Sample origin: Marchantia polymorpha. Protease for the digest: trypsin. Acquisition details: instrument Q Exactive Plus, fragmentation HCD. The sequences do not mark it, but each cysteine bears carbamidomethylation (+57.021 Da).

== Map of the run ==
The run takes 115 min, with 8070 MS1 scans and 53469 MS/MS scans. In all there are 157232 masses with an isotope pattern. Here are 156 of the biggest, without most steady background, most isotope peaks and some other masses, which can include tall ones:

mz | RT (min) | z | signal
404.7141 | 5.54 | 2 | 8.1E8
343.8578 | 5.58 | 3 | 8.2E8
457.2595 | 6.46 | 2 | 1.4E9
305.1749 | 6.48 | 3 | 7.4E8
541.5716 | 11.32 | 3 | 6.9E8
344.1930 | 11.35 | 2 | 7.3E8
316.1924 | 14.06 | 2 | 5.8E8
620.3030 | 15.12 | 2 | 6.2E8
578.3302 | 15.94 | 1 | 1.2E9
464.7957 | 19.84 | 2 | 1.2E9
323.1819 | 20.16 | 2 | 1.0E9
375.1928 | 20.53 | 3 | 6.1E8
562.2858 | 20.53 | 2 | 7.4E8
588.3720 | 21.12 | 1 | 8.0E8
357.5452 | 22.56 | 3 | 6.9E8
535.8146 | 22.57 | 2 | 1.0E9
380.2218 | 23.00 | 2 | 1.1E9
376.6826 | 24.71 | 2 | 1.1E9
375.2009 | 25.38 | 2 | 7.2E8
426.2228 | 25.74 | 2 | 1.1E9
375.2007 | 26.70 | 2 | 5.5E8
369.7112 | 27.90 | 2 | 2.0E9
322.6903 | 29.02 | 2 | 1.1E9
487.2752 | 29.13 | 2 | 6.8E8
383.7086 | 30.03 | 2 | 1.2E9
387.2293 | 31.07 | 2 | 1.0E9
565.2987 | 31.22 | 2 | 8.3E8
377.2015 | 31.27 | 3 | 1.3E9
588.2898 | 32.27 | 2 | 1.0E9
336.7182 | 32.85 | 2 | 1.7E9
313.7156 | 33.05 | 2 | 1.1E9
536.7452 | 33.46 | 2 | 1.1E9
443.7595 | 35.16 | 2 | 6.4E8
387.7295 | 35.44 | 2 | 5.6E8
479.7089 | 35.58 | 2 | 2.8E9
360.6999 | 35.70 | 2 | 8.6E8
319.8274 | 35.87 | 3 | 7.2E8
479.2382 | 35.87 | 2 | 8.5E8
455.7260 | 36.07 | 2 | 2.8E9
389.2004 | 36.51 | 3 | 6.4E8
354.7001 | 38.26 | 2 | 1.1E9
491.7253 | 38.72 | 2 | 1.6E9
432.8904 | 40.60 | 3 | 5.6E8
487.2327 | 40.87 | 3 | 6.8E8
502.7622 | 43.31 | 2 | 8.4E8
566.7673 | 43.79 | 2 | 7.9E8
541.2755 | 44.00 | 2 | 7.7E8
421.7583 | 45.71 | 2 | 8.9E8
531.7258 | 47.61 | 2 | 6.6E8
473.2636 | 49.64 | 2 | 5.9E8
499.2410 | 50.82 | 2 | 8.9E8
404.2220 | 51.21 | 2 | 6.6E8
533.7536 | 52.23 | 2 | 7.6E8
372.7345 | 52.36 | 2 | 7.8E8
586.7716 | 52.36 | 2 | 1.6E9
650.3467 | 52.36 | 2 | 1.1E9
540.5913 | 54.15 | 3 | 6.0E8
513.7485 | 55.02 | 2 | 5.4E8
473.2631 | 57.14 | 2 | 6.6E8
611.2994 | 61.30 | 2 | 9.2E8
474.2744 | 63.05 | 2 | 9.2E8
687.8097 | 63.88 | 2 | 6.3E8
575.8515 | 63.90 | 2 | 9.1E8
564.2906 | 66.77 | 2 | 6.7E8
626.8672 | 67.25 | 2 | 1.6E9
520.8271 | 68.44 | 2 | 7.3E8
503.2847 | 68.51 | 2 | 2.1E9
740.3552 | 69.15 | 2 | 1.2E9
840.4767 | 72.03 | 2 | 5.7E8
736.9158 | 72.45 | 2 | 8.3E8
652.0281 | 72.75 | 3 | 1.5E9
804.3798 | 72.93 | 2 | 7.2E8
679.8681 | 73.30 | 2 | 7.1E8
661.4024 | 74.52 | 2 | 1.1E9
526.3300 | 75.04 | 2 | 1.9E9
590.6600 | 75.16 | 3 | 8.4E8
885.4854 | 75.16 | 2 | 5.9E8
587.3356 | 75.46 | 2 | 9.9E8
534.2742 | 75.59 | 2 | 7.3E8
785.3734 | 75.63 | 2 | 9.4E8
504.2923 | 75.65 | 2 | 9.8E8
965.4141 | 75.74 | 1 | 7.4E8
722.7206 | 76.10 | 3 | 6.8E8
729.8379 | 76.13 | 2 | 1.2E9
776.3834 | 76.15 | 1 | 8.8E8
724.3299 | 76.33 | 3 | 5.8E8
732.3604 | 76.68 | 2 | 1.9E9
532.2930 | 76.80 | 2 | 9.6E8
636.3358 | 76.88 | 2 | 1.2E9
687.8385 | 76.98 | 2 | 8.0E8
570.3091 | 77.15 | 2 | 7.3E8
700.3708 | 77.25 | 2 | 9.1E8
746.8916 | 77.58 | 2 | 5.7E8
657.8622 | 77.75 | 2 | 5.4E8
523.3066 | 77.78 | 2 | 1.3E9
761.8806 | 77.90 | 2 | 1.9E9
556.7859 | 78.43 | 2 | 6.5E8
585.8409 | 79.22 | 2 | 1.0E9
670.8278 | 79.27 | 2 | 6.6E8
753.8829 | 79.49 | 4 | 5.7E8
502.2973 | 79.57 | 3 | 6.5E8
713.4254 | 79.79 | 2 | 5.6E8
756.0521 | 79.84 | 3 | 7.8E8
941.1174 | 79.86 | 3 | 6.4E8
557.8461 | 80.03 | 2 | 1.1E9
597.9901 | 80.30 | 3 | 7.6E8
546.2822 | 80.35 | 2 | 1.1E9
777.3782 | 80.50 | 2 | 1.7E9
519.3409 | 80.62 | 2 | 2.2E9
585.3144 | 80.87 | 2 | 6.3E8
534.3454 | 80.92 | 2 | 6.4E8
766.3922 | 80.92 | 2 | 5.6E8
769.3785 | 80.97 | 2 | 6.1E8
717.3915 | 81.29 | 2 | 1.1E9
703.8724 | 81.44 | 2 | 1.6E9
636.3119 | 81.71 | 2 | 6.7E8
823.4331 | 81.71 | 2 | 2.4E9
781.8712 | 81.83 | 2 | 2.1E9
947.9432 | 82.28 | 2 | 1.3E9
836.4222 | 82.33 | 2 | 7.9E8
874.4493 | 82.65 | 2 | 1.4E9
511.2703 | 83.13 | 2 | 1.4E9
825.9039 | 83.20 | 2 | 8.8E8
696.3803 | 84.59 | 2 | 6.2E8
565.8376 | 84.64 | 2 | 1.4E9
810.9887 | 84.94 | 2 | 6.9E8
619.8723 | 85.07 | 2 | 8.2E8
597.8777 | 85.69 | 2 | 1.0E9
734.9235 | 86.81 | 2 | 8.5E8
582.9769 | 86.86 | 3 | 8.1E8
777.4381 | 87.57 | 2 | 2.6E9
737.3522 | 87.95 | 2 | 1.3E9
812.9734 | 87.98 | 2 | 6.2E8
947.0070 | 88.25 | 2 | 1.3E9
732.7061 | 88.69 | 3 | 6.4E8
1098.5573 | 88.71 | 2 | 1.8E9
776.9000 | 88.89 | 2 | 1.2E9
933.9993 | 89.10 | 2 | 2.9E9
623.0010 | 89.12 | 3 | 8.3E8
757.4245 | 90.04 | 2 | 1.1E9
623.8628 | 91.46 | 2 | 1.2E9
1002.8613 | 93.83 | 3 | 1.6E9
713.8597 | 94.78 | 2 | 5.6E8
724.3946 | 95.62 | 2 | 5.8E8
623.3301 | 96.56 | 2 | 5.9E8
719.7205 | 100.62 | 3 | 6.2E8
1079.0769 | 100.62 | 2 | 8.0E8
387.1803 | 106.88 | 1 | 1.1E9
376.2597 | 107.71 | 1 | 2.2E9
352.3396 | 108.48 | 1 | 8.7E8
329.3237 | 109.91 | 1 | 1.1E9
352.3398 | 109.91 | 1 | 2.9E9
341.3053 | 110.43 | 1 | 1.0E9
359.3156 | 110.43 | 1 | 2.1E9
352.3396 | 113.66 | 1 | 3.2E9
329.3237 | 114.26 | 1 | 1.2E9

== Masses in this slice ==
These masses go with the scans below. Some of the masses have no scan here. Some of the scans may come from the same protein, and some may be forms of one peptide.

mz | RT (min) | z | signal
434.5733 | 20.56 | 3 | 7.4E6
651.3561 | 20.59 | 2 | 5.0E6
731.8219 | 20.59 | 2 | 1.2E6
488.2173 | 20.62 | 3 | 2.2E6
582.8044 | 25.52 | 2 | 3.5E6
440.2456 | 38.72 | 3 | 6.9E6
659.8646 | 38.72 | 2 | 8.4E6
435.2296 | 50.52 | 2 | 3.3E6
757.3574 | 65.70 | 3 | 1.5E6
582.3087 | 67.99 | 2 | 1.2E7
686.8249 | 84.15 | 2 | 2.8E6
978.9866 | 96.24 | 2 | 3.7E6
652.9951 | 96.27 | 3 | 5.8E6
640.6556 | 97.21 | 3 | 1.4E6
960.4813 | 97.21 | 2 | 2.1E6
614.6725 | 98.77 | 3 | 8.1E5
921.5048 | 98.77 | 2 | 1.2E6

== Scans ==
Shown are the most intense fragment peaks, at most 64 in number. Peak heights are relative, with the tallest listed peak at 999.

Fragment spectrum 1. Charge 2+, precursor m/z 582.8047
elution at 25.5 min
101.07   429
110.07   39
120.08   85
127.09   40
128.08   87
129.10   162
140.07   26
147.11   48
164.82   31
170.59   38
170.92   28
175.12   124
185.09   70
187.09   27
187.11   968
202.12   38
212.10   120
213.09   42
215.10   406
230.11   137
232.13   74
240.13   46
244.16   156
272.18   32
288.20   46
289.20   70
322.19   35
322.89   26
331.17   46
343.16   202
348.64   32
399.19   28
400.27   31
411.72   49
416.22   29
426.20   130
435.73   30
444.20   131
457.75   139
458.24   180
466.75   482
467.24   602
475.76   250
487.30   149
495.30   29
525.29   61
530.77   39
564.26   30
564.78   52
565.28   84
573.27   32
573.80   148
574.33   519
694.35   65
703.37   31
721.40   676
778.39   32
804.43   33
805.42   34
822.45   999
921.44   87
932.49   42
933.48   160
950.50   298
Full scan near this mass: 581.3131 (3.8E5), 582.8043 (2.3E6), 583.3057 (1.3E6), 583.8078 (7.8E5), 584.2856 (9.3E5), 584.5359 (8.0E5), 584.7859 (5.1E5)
Peak annotations:
147.11,y1
244.16,y2
400.27,y3
487.30,y4
574.33,y5
721.40,y6
822.45,y7
411.72,y7(2+)
950.50,y8
475.76,y8(2+)
525.29,y9(2+)
215.10,b2
343.16,b3
444.20,b4
921.44,b8
129.10,y1-H2O
804.43,y7-H2O
805.42,y7-NH3
932.49,y8-H2O
933.48,y8-NH3
466.75,y8-H2O(2+)
467.24,y8-NH3(2+)
426.20,b4-H2O
573.27,b5-H2O
187.11,a2
573.80,precursor-H2O(2+)
202.12,int. QT-CO
212.10,int. QT-H2O
230.11,int. QT
331.17,int. SSR
101.07,immonium Q
120.08,immonium F
Putative IDs:
  DVQTFSSRPK (0.99)
From: Cytochrome P450 (AXG93_1390s1190, A0A176WAN7)

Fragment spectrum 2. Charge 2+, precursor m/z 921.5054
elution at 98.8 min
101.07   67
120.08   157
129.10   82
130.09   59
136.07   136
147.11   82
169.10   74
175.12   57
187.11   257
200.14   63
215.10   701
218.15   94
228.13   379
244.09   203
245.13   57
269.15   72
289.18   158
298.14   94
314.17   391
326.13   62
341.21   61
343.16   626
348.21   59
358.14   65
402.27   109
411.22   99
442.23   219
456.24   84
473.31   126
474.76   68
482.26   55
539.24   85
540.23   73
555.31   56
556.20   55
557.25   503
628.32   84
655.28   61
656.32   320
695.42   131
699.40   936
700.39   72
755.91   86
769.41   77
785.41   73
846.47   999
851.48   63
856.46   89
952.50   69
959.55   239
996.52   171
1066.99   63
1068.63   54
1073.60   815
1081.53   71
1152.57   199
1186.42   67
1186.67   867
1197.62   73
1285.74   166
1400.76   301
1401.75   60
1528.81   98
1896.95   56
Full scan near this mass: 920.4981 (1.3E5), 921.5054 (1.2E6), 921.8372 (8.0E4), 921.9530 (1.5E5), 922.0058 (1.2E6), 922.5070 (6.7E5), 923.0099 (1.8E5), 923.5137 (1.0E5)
Peak annotations:
147.11,y1
218.15,y2
289.18,y3
402.27,y4
473.31,y5
699.40,y7
846.47,y8
959.55,y9
1073.60,y10
1186.67,y11
1285.74,y12
1400.76,y13
215.10,b2
314.17,b3
442.23,b4
557.25,b5
656.32,b6
769.41,b7
996.52,b9
129.10,y1-H2O
130.09,y1-NH3
200.14,y2-H2O
755.91,y14-H2O(2+)
539.24,b5-H2O
540.23,b5-NH3
187.11,a2
628.32,a6
228.13,int. VQ
244.09,int. QD
245.13,int. FP
298.14,int. PEA
341.21,int. INI
343.16,int. VQD
411.22,int. PEAL
456.24,int. QDVI
482.26,int. PEALA
101.07,immonium Q
120.08,immonium F
Putative IDs:
  DVVQDVINIFPEALAAK (0.99)
From: Uncharacterized protein (AXG93_3309s1500, A0A176W5P5)

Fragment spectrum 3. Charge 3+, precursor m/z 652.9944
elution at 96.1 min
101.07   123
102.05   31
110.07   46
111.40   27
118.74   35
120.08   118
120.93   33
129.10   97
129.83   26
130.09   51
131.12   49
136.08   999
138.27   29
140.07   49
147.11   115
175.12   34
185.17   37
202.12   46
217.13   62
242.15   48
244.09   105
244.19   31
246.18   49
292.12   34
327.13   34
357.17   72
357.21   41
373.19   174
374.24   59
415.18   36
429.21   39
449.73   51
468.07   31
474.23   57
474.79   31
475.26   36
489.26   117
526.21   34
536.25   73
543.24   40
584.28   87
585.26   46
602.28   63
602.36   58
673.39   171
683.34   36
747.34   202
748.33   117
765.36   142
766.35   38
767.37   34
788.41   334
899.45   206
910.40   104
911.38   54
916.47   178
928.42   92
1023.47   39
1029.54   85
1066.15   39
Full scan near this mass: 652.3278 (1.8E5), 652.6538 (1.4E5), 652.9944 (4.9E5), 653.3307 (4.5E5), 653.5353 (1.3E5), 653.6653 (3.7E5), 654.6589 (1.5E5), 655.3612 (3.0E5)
Peak annotations:
147.11,y1
246.18,y2
374.24,y3
489.26,y4
673.39,y6
788.41,y7
916.47,y8
1029.54,y9
474.23,b4
765.36,b6
928.42,b7
129.10,y1-H2O
130.09,y1-NH3
357.21,y3-NH3
899.45,y8-NH3
449.73,y8-H2O(2+)
584.28,b5-H2O
585.26,b5-NH3
747.34,b6-H2O
748.33,b6-NH3
910.40,b7-H2O
101.07,a1
202.12,a2
242.15,int. LQ
244.09,int. QD
327.13,int. YY
357.17,int. LQD
373.19,int. PFQ
415.18,int. DALD
536.25,int. PFQY
120.08,immonium F
136.08,immonium Y
Putative IDs:
  QTPFQYYLQDALDQVK (0.99)
From: Cytochrome b-c1 complex subunit 7 (AXG93_939s1360, A0A176VP82)

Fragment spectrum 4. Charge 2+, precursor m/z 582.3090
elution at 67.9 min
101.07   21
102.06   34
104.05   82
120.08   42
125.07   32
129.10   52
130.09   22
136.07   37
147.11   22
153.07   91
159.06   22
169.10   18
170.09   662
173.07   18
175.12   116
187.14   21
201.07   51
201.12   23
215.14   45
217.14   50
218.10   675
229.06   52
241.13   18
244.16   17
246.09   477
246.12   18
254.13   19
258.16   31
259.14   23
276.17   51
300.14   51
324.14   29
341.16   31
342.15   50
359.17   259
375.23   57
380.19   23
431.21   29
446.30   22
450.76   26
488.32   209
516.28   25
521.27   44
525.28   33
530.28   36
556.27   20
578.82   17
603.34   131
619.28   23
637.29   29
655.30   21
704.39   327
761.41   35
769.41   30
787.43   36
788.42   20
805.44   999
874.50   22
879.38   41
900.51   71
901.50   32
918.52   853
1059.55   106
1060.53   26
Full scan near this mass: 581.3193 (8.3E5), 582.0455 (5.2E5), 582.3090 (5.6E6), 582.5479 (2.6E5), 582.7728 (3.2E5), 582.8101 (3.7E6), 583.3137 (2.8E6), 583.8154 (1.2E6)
Peak annotations:
175.12,y1
276.17,y2
375.23,y3
488.32,y4
603.34,y5
704.39,y6
805.44,y7
918.52,y8
246.09,b2
359.17,b3
259.14,y2-NH3
787.43,y7-H2O
788.42,y7-NH3
900.51,y8-H2O
901.50,y8-NH3
450.76,y8-H2O(2+)
516.28,y9-H2O(2+)
229.06,b2-NH3
341.16,b3-H2O
342.15,b3-NH3
218.10,a2
187.14,int. LT-CO
201.12,int. VT
215.14,int. LT
431.21,int. LTTD
104.05,immonium M
Putative IDs:
  NMLTTDLVTR (0.99)
From: EF-hand domain-containing protein (AXG93_1054s1340, A0A176WMR0)

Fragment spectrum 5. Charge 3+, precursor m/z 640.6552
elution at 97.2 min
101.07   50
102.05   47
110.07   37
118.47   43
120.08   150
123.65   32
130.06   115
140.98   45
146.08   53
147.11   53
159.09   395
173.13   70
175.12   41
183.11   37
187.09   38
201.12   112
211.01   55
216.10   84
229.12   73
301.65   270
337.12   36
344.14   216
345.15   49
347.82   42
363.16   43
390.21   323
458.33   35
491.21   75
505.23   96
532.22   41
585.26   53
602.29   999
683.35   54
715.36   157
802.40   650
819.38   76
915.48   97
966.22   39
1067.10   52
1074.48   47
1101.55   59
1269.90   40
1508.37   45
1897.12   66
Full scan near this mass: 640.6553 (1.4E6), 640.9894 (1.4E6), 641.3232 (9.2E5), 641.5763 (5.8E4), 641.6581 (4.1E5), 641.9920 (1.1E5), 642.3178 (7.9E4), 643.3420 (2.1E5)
Peak annotations:
175.12,y1
390.21,y3
505.23,y4
602.29,y5
301.65,y5(2+)
715.36,y6
802.40,y7
915.48,y8
1101.55,y9
229.12,b2
344.14,b3
819.38,b7
585.26,y5-NH3
201.12,a2
216.10,int. SQ
345.15,int. FSQ-H2O
363.16,int. FSQ
491.21,int. DDLF
101.07,immonium Q
120.08,immonium F
159.09,immonium W
Putative IDs:
  LDDLFSQWLSLPDSQR (0.98)
From: EF-hand domain-containing protein (AXG93_1054s1340, A0A176WMR0)

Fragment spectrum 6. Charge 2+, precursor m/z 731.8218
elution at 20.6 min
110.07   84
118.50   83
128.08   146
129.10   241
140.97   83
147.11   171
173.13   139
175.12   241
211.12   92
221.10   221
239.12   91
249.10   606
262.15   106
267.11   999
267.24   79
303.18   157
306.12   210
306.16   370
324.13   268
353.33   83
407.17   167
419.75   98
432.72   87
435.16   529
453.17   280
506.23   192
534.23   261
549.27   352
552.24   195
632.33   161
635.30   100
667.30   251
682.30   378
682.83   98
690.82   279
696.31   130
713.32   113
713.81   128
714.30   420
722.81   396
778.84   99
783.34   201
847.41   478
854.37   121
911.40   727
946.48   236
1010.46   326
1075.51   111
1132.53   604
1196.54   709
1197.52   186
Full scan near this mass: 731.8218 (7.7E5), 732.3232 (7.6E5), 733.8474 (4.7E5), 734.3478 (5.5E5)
Peak annotations:
175.12,y1
549.27,y4
696.31,y5
783.34,y6
854.37,y7
911.40,y8
1010.46,y9
1196.54,y11
667.30,y12(2+)
267.11,b2
324.13,b3
453.17,b4
552.24,b5
847.41,y8-CH4SO
946.48,y9-CH4SO
1075.51,y10-CH4SO
1132.53,y11-CH4SO
635.30,y12-CH4SO(2+)
249.10,b2-H2O
306.12,b3-H2O
435.16,b4-H2O
534.23,b5-H2O
239.12,a2
722.81,precursor-H2O(2+)
110.07,immonium H
Putative IDs:
  EHGEVGASM[+15.9949]PYNR (0.99)
From: Cytochrome b-c1 complex subunit 7 (AXG93_939s1360, A0A176VP82)

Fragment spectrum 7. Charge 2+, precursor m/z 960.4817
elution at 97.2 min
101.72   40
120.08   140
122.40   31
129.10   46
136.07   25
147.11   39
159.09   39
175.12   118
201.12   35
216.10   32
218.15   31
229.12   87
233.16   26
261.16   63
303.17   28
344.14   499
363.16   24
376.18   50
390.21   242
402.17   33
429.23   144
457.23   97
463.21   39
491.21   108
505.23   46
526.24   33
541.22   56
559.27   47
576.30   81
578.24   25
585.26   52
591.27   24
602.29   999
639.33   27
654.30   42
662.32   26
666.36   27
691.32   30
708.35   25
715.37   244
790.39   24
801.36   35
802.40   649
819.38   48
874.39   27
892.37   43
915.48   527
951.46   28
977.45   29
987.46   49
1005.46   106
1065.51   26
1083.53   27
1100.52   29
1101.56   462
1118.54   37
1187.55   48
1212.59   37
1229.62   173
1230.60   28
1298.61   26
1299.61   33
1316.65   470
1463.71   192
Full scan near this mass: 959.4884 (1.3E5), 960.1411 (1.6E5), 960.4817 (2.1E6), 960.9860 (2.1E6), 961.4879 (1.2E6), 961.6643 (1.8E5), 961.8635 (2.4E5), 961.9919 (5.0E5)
The same neutral mass as scan 5, in a different charge state and at about the same time. Recurring here: scan 5's y1, y3, y4, y5, y6, y7, y8 and y9.
Peak annotations:
175.12,y1
303.17,y2
390.21,y3
505.23,y4
602.29,y5
715.37,y6
802.40,y7
915.48,y8
1101.56,y9
1229.62,y10
1316.65,y11
1463.71,y12
229.12,b2
344.14,b3
457.23,b4
691.32,b6
819.38,b7
1005.46,b8
1118.54,b9
585.26,y5-NH3
1212.59,y10-NH3
987.46,b8-H2O
201.12,a2
429.23,a4
951.46,precursor-H2O(2+)
216.10,int. SQ
233.16,int. LF-CO
261.16,int. LF
363.16,int. FSQ
376.18,int. DLF
463.21,int. DLFS
491.21,int. DDLF
120.08,immonium F
159.09,immonium W
Putative IDs:
  LDDLFSQWLSLPDSQR (0.99)
From: EF-hand domain-containing protein (AXG93_1054s1340, A0A176WMR0)

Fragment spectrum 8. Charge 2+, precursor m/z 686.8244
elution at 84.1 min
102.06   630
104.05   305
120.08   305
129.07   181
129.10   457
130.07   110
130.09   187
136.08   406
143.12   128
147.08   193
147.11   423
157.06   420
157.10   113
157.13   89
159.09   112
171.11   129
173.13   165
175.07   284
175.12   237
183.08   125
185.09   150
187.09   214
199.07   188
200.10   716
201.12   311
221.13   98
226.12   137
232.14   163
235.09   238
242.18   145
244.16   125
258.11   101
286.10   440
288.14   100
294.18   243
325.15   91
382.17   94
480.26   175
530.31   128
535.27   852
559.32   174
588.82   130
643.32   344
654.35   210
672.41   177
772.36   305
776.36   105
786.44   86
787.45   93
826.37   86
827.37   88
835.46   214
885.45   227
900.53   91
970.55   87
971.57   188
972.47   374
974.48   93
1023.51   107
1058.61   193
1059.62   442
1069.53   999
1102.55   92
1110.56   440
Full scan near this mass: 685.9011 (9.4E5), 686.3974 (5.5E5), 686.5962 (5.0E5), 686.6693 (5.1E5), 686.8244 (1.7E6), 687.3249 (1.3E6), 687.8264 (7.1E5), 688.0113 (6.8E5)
Peak annotations:
147.11,y1
294.18,y2
480.26,y3
643.32,y4
772.36,y5
885.45,y6
972.47,y7
1069.53,y8
535.27,y8(2+)
175.07,b2
129.10,y1-H2O
130.09,y1-NH3
157.06,b2-H2O
286.10,b3-H2O
147.08,a2
157.10,int. PS-CO
173.13,int. SL-CO
185.09,int. PS
201.12,int. SL
776.36,int. PSLEYW
102.06,immonium E
120.08,immonium F
136.08,immonium Y
159.09,immonium W
Putative IDs:
  SSEPSLEYWFK (0.99)
From: EF-hand domain-containing protein (AXG93_1054s1340, A0A176WMR0)

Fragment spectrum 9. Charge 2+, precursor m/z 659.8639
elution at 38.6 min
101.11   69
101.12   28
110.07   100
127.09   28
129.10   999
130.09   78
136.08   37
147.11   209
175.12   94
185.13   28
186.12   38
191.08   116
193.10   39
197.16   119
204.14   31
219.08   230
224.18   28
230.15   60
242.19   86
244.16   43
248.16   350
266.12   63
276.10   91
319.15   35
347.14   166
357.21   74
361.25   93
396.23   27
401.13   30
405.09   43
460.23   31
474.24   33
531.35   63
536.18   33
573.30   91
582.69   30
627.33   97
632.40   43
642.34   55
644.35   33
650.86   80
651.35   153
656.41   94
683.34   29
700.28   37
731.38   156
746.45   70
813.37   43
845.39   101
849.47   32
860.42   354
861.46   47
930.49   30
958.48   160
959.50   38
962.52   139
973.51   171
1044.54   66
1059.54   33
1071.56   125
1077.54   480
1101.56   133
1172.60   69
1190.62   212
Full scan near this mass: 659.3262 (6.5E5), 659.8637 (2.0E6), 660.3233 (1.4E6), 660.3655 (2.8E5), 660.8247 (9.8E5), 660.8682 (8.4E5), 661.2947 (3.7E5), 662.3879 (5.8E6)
Peak annotations:
147.11,y1
248.16,y2
361.25,y3
531.35,y5
632.40,y6
746.45,y7
861.46,y8
962.52,y9
1077.54,y10
1190.62,y11
242.19,b2
357.21,b3
845.39,b8
958.48,b9
1071.56,b10
1172.60,b11
129.10,y1-H2O
130.09,y1-NH3
230.15,y2-H2O
1059.54,y10-H2O
224.18,b2-H2O
101.11,a1
930.49,a9
650.86,precursor-H2O(2+)
651.35,precursor-NH3(2+)
Putative IDs:
  KIDTDNTGLITK (0.99)
From: EF-hand domain-containing protein (AXG93_1054s1340, A0A176WMR0)

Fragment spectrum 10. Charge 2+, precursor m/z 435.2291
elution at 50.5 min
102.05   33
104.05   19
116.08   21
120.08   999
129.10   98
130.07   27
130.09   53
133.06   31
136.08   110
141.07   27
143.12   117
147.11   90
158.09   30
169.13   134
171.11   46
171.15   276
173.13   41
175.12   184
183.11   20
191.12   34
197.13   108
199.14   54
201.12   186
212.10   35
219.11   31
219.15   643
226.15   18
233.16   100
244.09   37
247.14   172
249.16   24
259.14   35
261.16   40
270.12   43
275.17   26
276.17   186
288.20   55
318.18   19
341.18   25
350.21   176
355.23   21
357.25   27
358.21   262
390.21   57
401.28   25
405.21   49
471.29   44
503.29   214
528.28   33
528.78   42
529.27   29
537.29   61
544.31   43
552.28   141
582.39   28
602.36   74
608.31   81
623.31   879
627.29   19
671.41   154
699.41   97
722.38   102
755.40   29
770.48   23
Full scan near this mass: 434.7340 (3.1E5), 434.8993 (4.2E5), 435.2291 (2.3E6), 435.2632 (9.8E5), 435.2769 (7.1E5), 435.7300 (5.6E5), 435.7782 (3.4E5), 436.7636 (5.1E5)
Peak annotations:
175.12,y1
276.17,y2
405.21,y3
552.28,y4
623.31,y5
722.38,y6
247.14,b2
318.18,b3
158.09,y1-NH3
259.14,y2-NH3
219.15,a2
143.12,int. VA-CO
171.11,int. VA
191.12,int. AF-CO
219.11,int. AF
102.05,immonium E
120.08,immonium F
Putative IDs:
  FVAFETR (0.99)
From: EF-hand domain-containing protein (AXG93_1054s1340, A0A176WMR0)

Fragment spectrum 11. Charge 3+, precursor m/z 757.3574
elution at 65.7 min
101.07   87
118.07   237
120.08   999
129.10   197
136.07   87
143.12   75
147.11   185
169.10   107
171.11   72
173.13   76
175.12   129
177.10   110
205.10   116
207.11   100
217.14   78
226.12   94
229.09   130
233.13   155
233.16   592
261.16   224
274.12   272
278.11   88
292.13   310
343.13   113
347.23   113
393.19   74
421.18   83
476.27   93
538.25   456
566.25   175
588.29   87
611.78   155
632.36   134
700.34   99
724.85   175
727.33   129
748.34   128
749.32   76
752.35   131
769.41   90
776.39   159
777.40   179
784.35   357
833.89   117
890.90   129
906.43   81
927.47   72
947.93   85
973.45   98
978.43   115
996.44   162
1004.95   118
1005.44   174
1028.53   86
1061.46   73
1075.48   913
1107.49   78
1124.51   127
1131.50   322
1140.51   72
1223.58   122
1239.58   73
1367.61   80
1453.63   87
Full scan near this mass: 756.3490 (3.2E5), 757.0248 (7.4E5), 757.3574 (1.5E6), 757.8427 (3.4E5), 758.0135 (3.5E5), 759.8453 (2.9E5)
Peak annotations:
147.11,y1
347.23,y3
476.27,y4
632.36,y6
769.41,y7
927.47,y9
1028.53,y10
588.29,y11(2+)
1453.63,y13
727.33,y13(2+)
784.35,y14(2+)
833.89,y15(2+)
890.90,y16(2+)
947.93,y17(2+)
1004.95,y18(2+)
261.16,b2
1005.44,b18(2+)
129.10,y1-H2O
996.44,b18-H2O(2+)
233.16,a2
343.13,int. NNN
120.08,immonium F
136.07,immonium Y
Putative IDs:
  FLNNNVNYDM[+15.9949]TASHGVESLK as its M+1 isotope (0.98)
From: Cytochrome P450 (AXG93_1390s1190, A0A176WAN7)

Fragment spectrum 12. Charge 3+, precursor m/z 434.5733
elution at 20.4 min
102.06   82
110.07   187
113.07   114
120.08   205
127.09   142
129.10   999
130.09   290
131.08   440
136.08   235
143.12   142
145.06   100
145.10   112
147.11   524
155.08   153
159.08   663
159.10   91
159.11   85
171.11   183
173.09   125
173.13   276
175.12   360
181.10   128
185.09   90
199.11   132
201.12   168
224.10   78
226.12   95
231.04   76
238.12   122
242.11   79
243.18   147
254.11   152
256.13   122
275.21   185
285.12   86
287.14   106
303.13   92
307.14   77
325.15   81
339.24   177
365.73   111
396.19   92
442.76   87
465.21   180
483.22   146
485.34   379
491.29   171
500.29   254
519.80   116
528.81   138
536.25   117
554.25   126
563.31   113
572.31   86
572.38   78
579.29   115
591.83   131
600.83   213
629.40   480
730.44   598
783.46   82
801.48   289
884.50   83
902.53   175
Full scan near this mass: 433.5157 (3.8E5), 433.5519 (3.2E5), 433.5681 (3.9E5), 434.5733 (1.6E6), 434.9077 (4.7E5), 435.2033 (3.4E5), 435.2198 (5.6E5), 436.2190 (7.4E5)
Peak annotations:
147.11,y1
275.21,y2
485.34,y4
243.18,y4(2+)
572.38,y5
629.40,y6
730.44,y7
365.73,y7(2+)
801.48,y8
902.53,y9
500.29,y10(2+)
528.81,y11(2+)
600.83,y13(2+)
159.08,b2
303.13,b4
129.10,y1-H2O
130.09,y1-NH3
783.46,y8-H2O
442.76,y9-H2O(2+)
491.29,y10-H2O(2+)
519.80,y11-H2O(2+)
563.31,y12-H2O(2+)
591.83,y13-H2O(2+)
285.12,b4-H2O
483.22,b6-H2O
131.08,a2
127.09,int. GP-CO
145.06,int. GS
145.10,int. TA-CO
155.08,int. GP
171.11,int. PT-CO
173.09,int. TA
181.10,int. PT-H2O
185.09,int. SP
199.11,int. PT
224.10,int. SGP-H2O
238.12,int. GPT-H2O
242.11,int. SGP
256.13,int. GPT
339.24,int. PLK
Putative IDs:
  TGSGPTATGSPLKK (0.99)
From: EF-hand domain-containing protein (AXG93_1054s1340, A0A176WMR0)

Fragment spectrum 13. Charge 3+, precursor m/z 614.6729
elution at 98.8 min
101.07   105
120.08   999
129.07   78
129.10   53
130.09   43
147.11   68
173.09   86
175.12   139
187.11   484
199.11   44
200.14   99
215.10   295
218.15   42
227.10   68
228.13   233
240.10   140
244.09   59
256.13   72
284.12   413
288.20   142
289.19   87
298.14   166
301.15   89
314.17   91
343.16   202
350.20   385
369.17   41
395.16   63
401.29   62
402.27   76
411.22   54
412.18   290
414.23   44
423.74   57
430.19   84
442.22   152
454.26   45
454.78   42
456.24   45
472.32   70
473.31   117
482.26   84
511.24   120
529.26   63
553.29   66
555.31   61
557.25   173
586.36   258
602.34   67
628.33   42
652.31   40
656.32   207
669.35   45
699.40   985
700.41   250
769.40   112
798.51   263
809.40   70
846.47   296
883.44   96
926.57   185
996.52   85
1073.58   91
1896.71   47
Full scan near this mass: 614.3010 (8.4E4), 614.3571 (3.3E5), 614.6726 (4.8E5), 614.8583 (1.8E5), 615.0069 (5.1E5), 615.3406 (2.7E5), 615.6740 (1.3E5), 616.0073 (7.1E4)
The same neutral mass as scan 2, at another charge and at about the same time. Recurring here: scan 2's y1, y2, y3, y4, y5, y7, y8 and y10.
Peak annotations:
147.11,y1
218.15,y2
289.19,y3
402.27,y4
473.31,y5
602.34,y6
699.40,y7
350.20,y7(2+)
846.47,y8
423.74,y8(2+)
1073.58,y10
215.10,b2
314.17,b3
442.22,b4
557.25,b5
656.32,b6
769.40,b7
883.44,b8
996.52,b9
129.10,y1-H2O
130.09,y1-NH3
200.14,y2-H2O
187.11,a2
414.23,a4
628.33,a6
199.11,int. PE-CO
227.10,int. PE
228.13,int. VQ
244.09,int. QD
298.14,int. PEA
343.16,int. VQD
411.22,int. PEAL
456.24,int. QDVI
482.26,int. PEALA
553.29,int. PEALAA
101.07,immonium Q
120.08,immonium F
Putative IDs:
  DVVQDVINIFPEALAAK (0.99)
From: Uncharacterized protein (AXG93_3309s1500, A0A176W5P5)

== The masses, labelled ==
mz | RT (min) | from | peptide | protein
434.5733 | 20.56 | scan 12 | TGSGPTATGSPLKK | EF-hand domain-containing protein (A0A176WMR0)
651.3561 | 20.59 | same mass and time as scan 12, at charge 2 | TGSGPTATGSPLKK | EF-hand domain-containing protein (A0A176WMR0)
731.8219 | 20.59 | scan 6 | EHGEVGASM[+15.9949]PYNR | Cytochrome b-c1 complex subunit 7 (A0A176VP82)
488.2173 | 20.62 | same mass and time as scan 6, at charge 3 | EHGEVGASM[+15.9949]PYNR | Cytochrome b-c1 complex subunit 7 (A0A176VP82)
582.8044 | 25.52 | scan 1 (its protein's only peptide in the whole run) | DVQTFSSRPK | Cytochrome P450 (A0A176WAN7) (rests on one peptide)
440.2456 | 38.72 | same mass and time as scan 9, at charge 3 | KIDTDNTGLITK | EF-hand domain-containing protein (A0A176WMR0)
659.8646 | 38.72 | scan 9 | KIDTDNTGLITK | EF-hand domain-containing protein (A0A176WMR0)
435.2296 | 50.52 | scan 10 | FVAFETR | EF-hand domain-containing protein (A0A176WMR0)
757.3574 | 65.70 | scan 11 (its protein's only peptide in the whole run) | FLNNNVNYDM[+15.9949]TASHGVESLK as its M+1 isotope | Cytochrome P450 (A0A176WAN7) (rests on one peptide)
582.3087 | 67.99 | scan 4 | NMLTTDLVTR | EF-hand domain-containing protein (A0A176WMR0)
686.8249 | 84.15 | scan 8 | SSEPSLEYWFK | EF-hand domain-containing protein (A0A176WMR0)
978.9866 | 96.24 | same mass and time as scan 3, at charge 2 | QTPFQYYLQDALDQVK | Cytochrome b-c1 complex subunit 7 (A0A176VP82)
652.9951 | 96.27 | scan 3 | QTPFQYYLQDALDQVK | Cytochrome b-c1 complex subunit 7 (A0A176VP82)
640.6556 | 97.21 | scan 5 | LDDLFSQWLSLPDSQR | EF-hand domain-containing protein (A0A176WMR0)
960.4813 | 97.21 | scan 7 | LDDLFSQWLSLPDSQR | EF-hand domain-containing protein (A0A176WMR0)
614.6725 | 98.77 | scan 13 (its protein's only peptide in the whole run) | DVVQDVINIFPEALAAK | Uncharacterized protein (A0A176W5P5) (rests on one peptide)
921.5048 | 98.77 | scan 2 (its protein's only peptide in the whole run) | DVVQDVINIFPEALAAK | Uncharacterized protein (A0A176W5P5) (rests on one peptide)

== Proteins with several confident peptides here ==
- Scans 1 and 11: 2 peptides of Cytochrome P450 (AXG93_1390s1190, A0A176WAN7). These scans cover residues 109-118 and 422-441 of its 520 residues.
- Scans 3 and 6: 2 peptides of Cytochrome b-c1 complex subunit 7 (AXG93_939s1360, A0A176VP82). These scans cover residues 138-153 and 158-170 of its 173 residues.
- Scans 4, 5, 7, 8, 9, 10 and 12: 6 peptides of EF-hand domain-containing protein (AXG93_1054s1340, A0A176WMR0). These scans cover residues 234-249, 353-366, 435-446, 457-466, 637-647 and 726-732 of its 879 residues.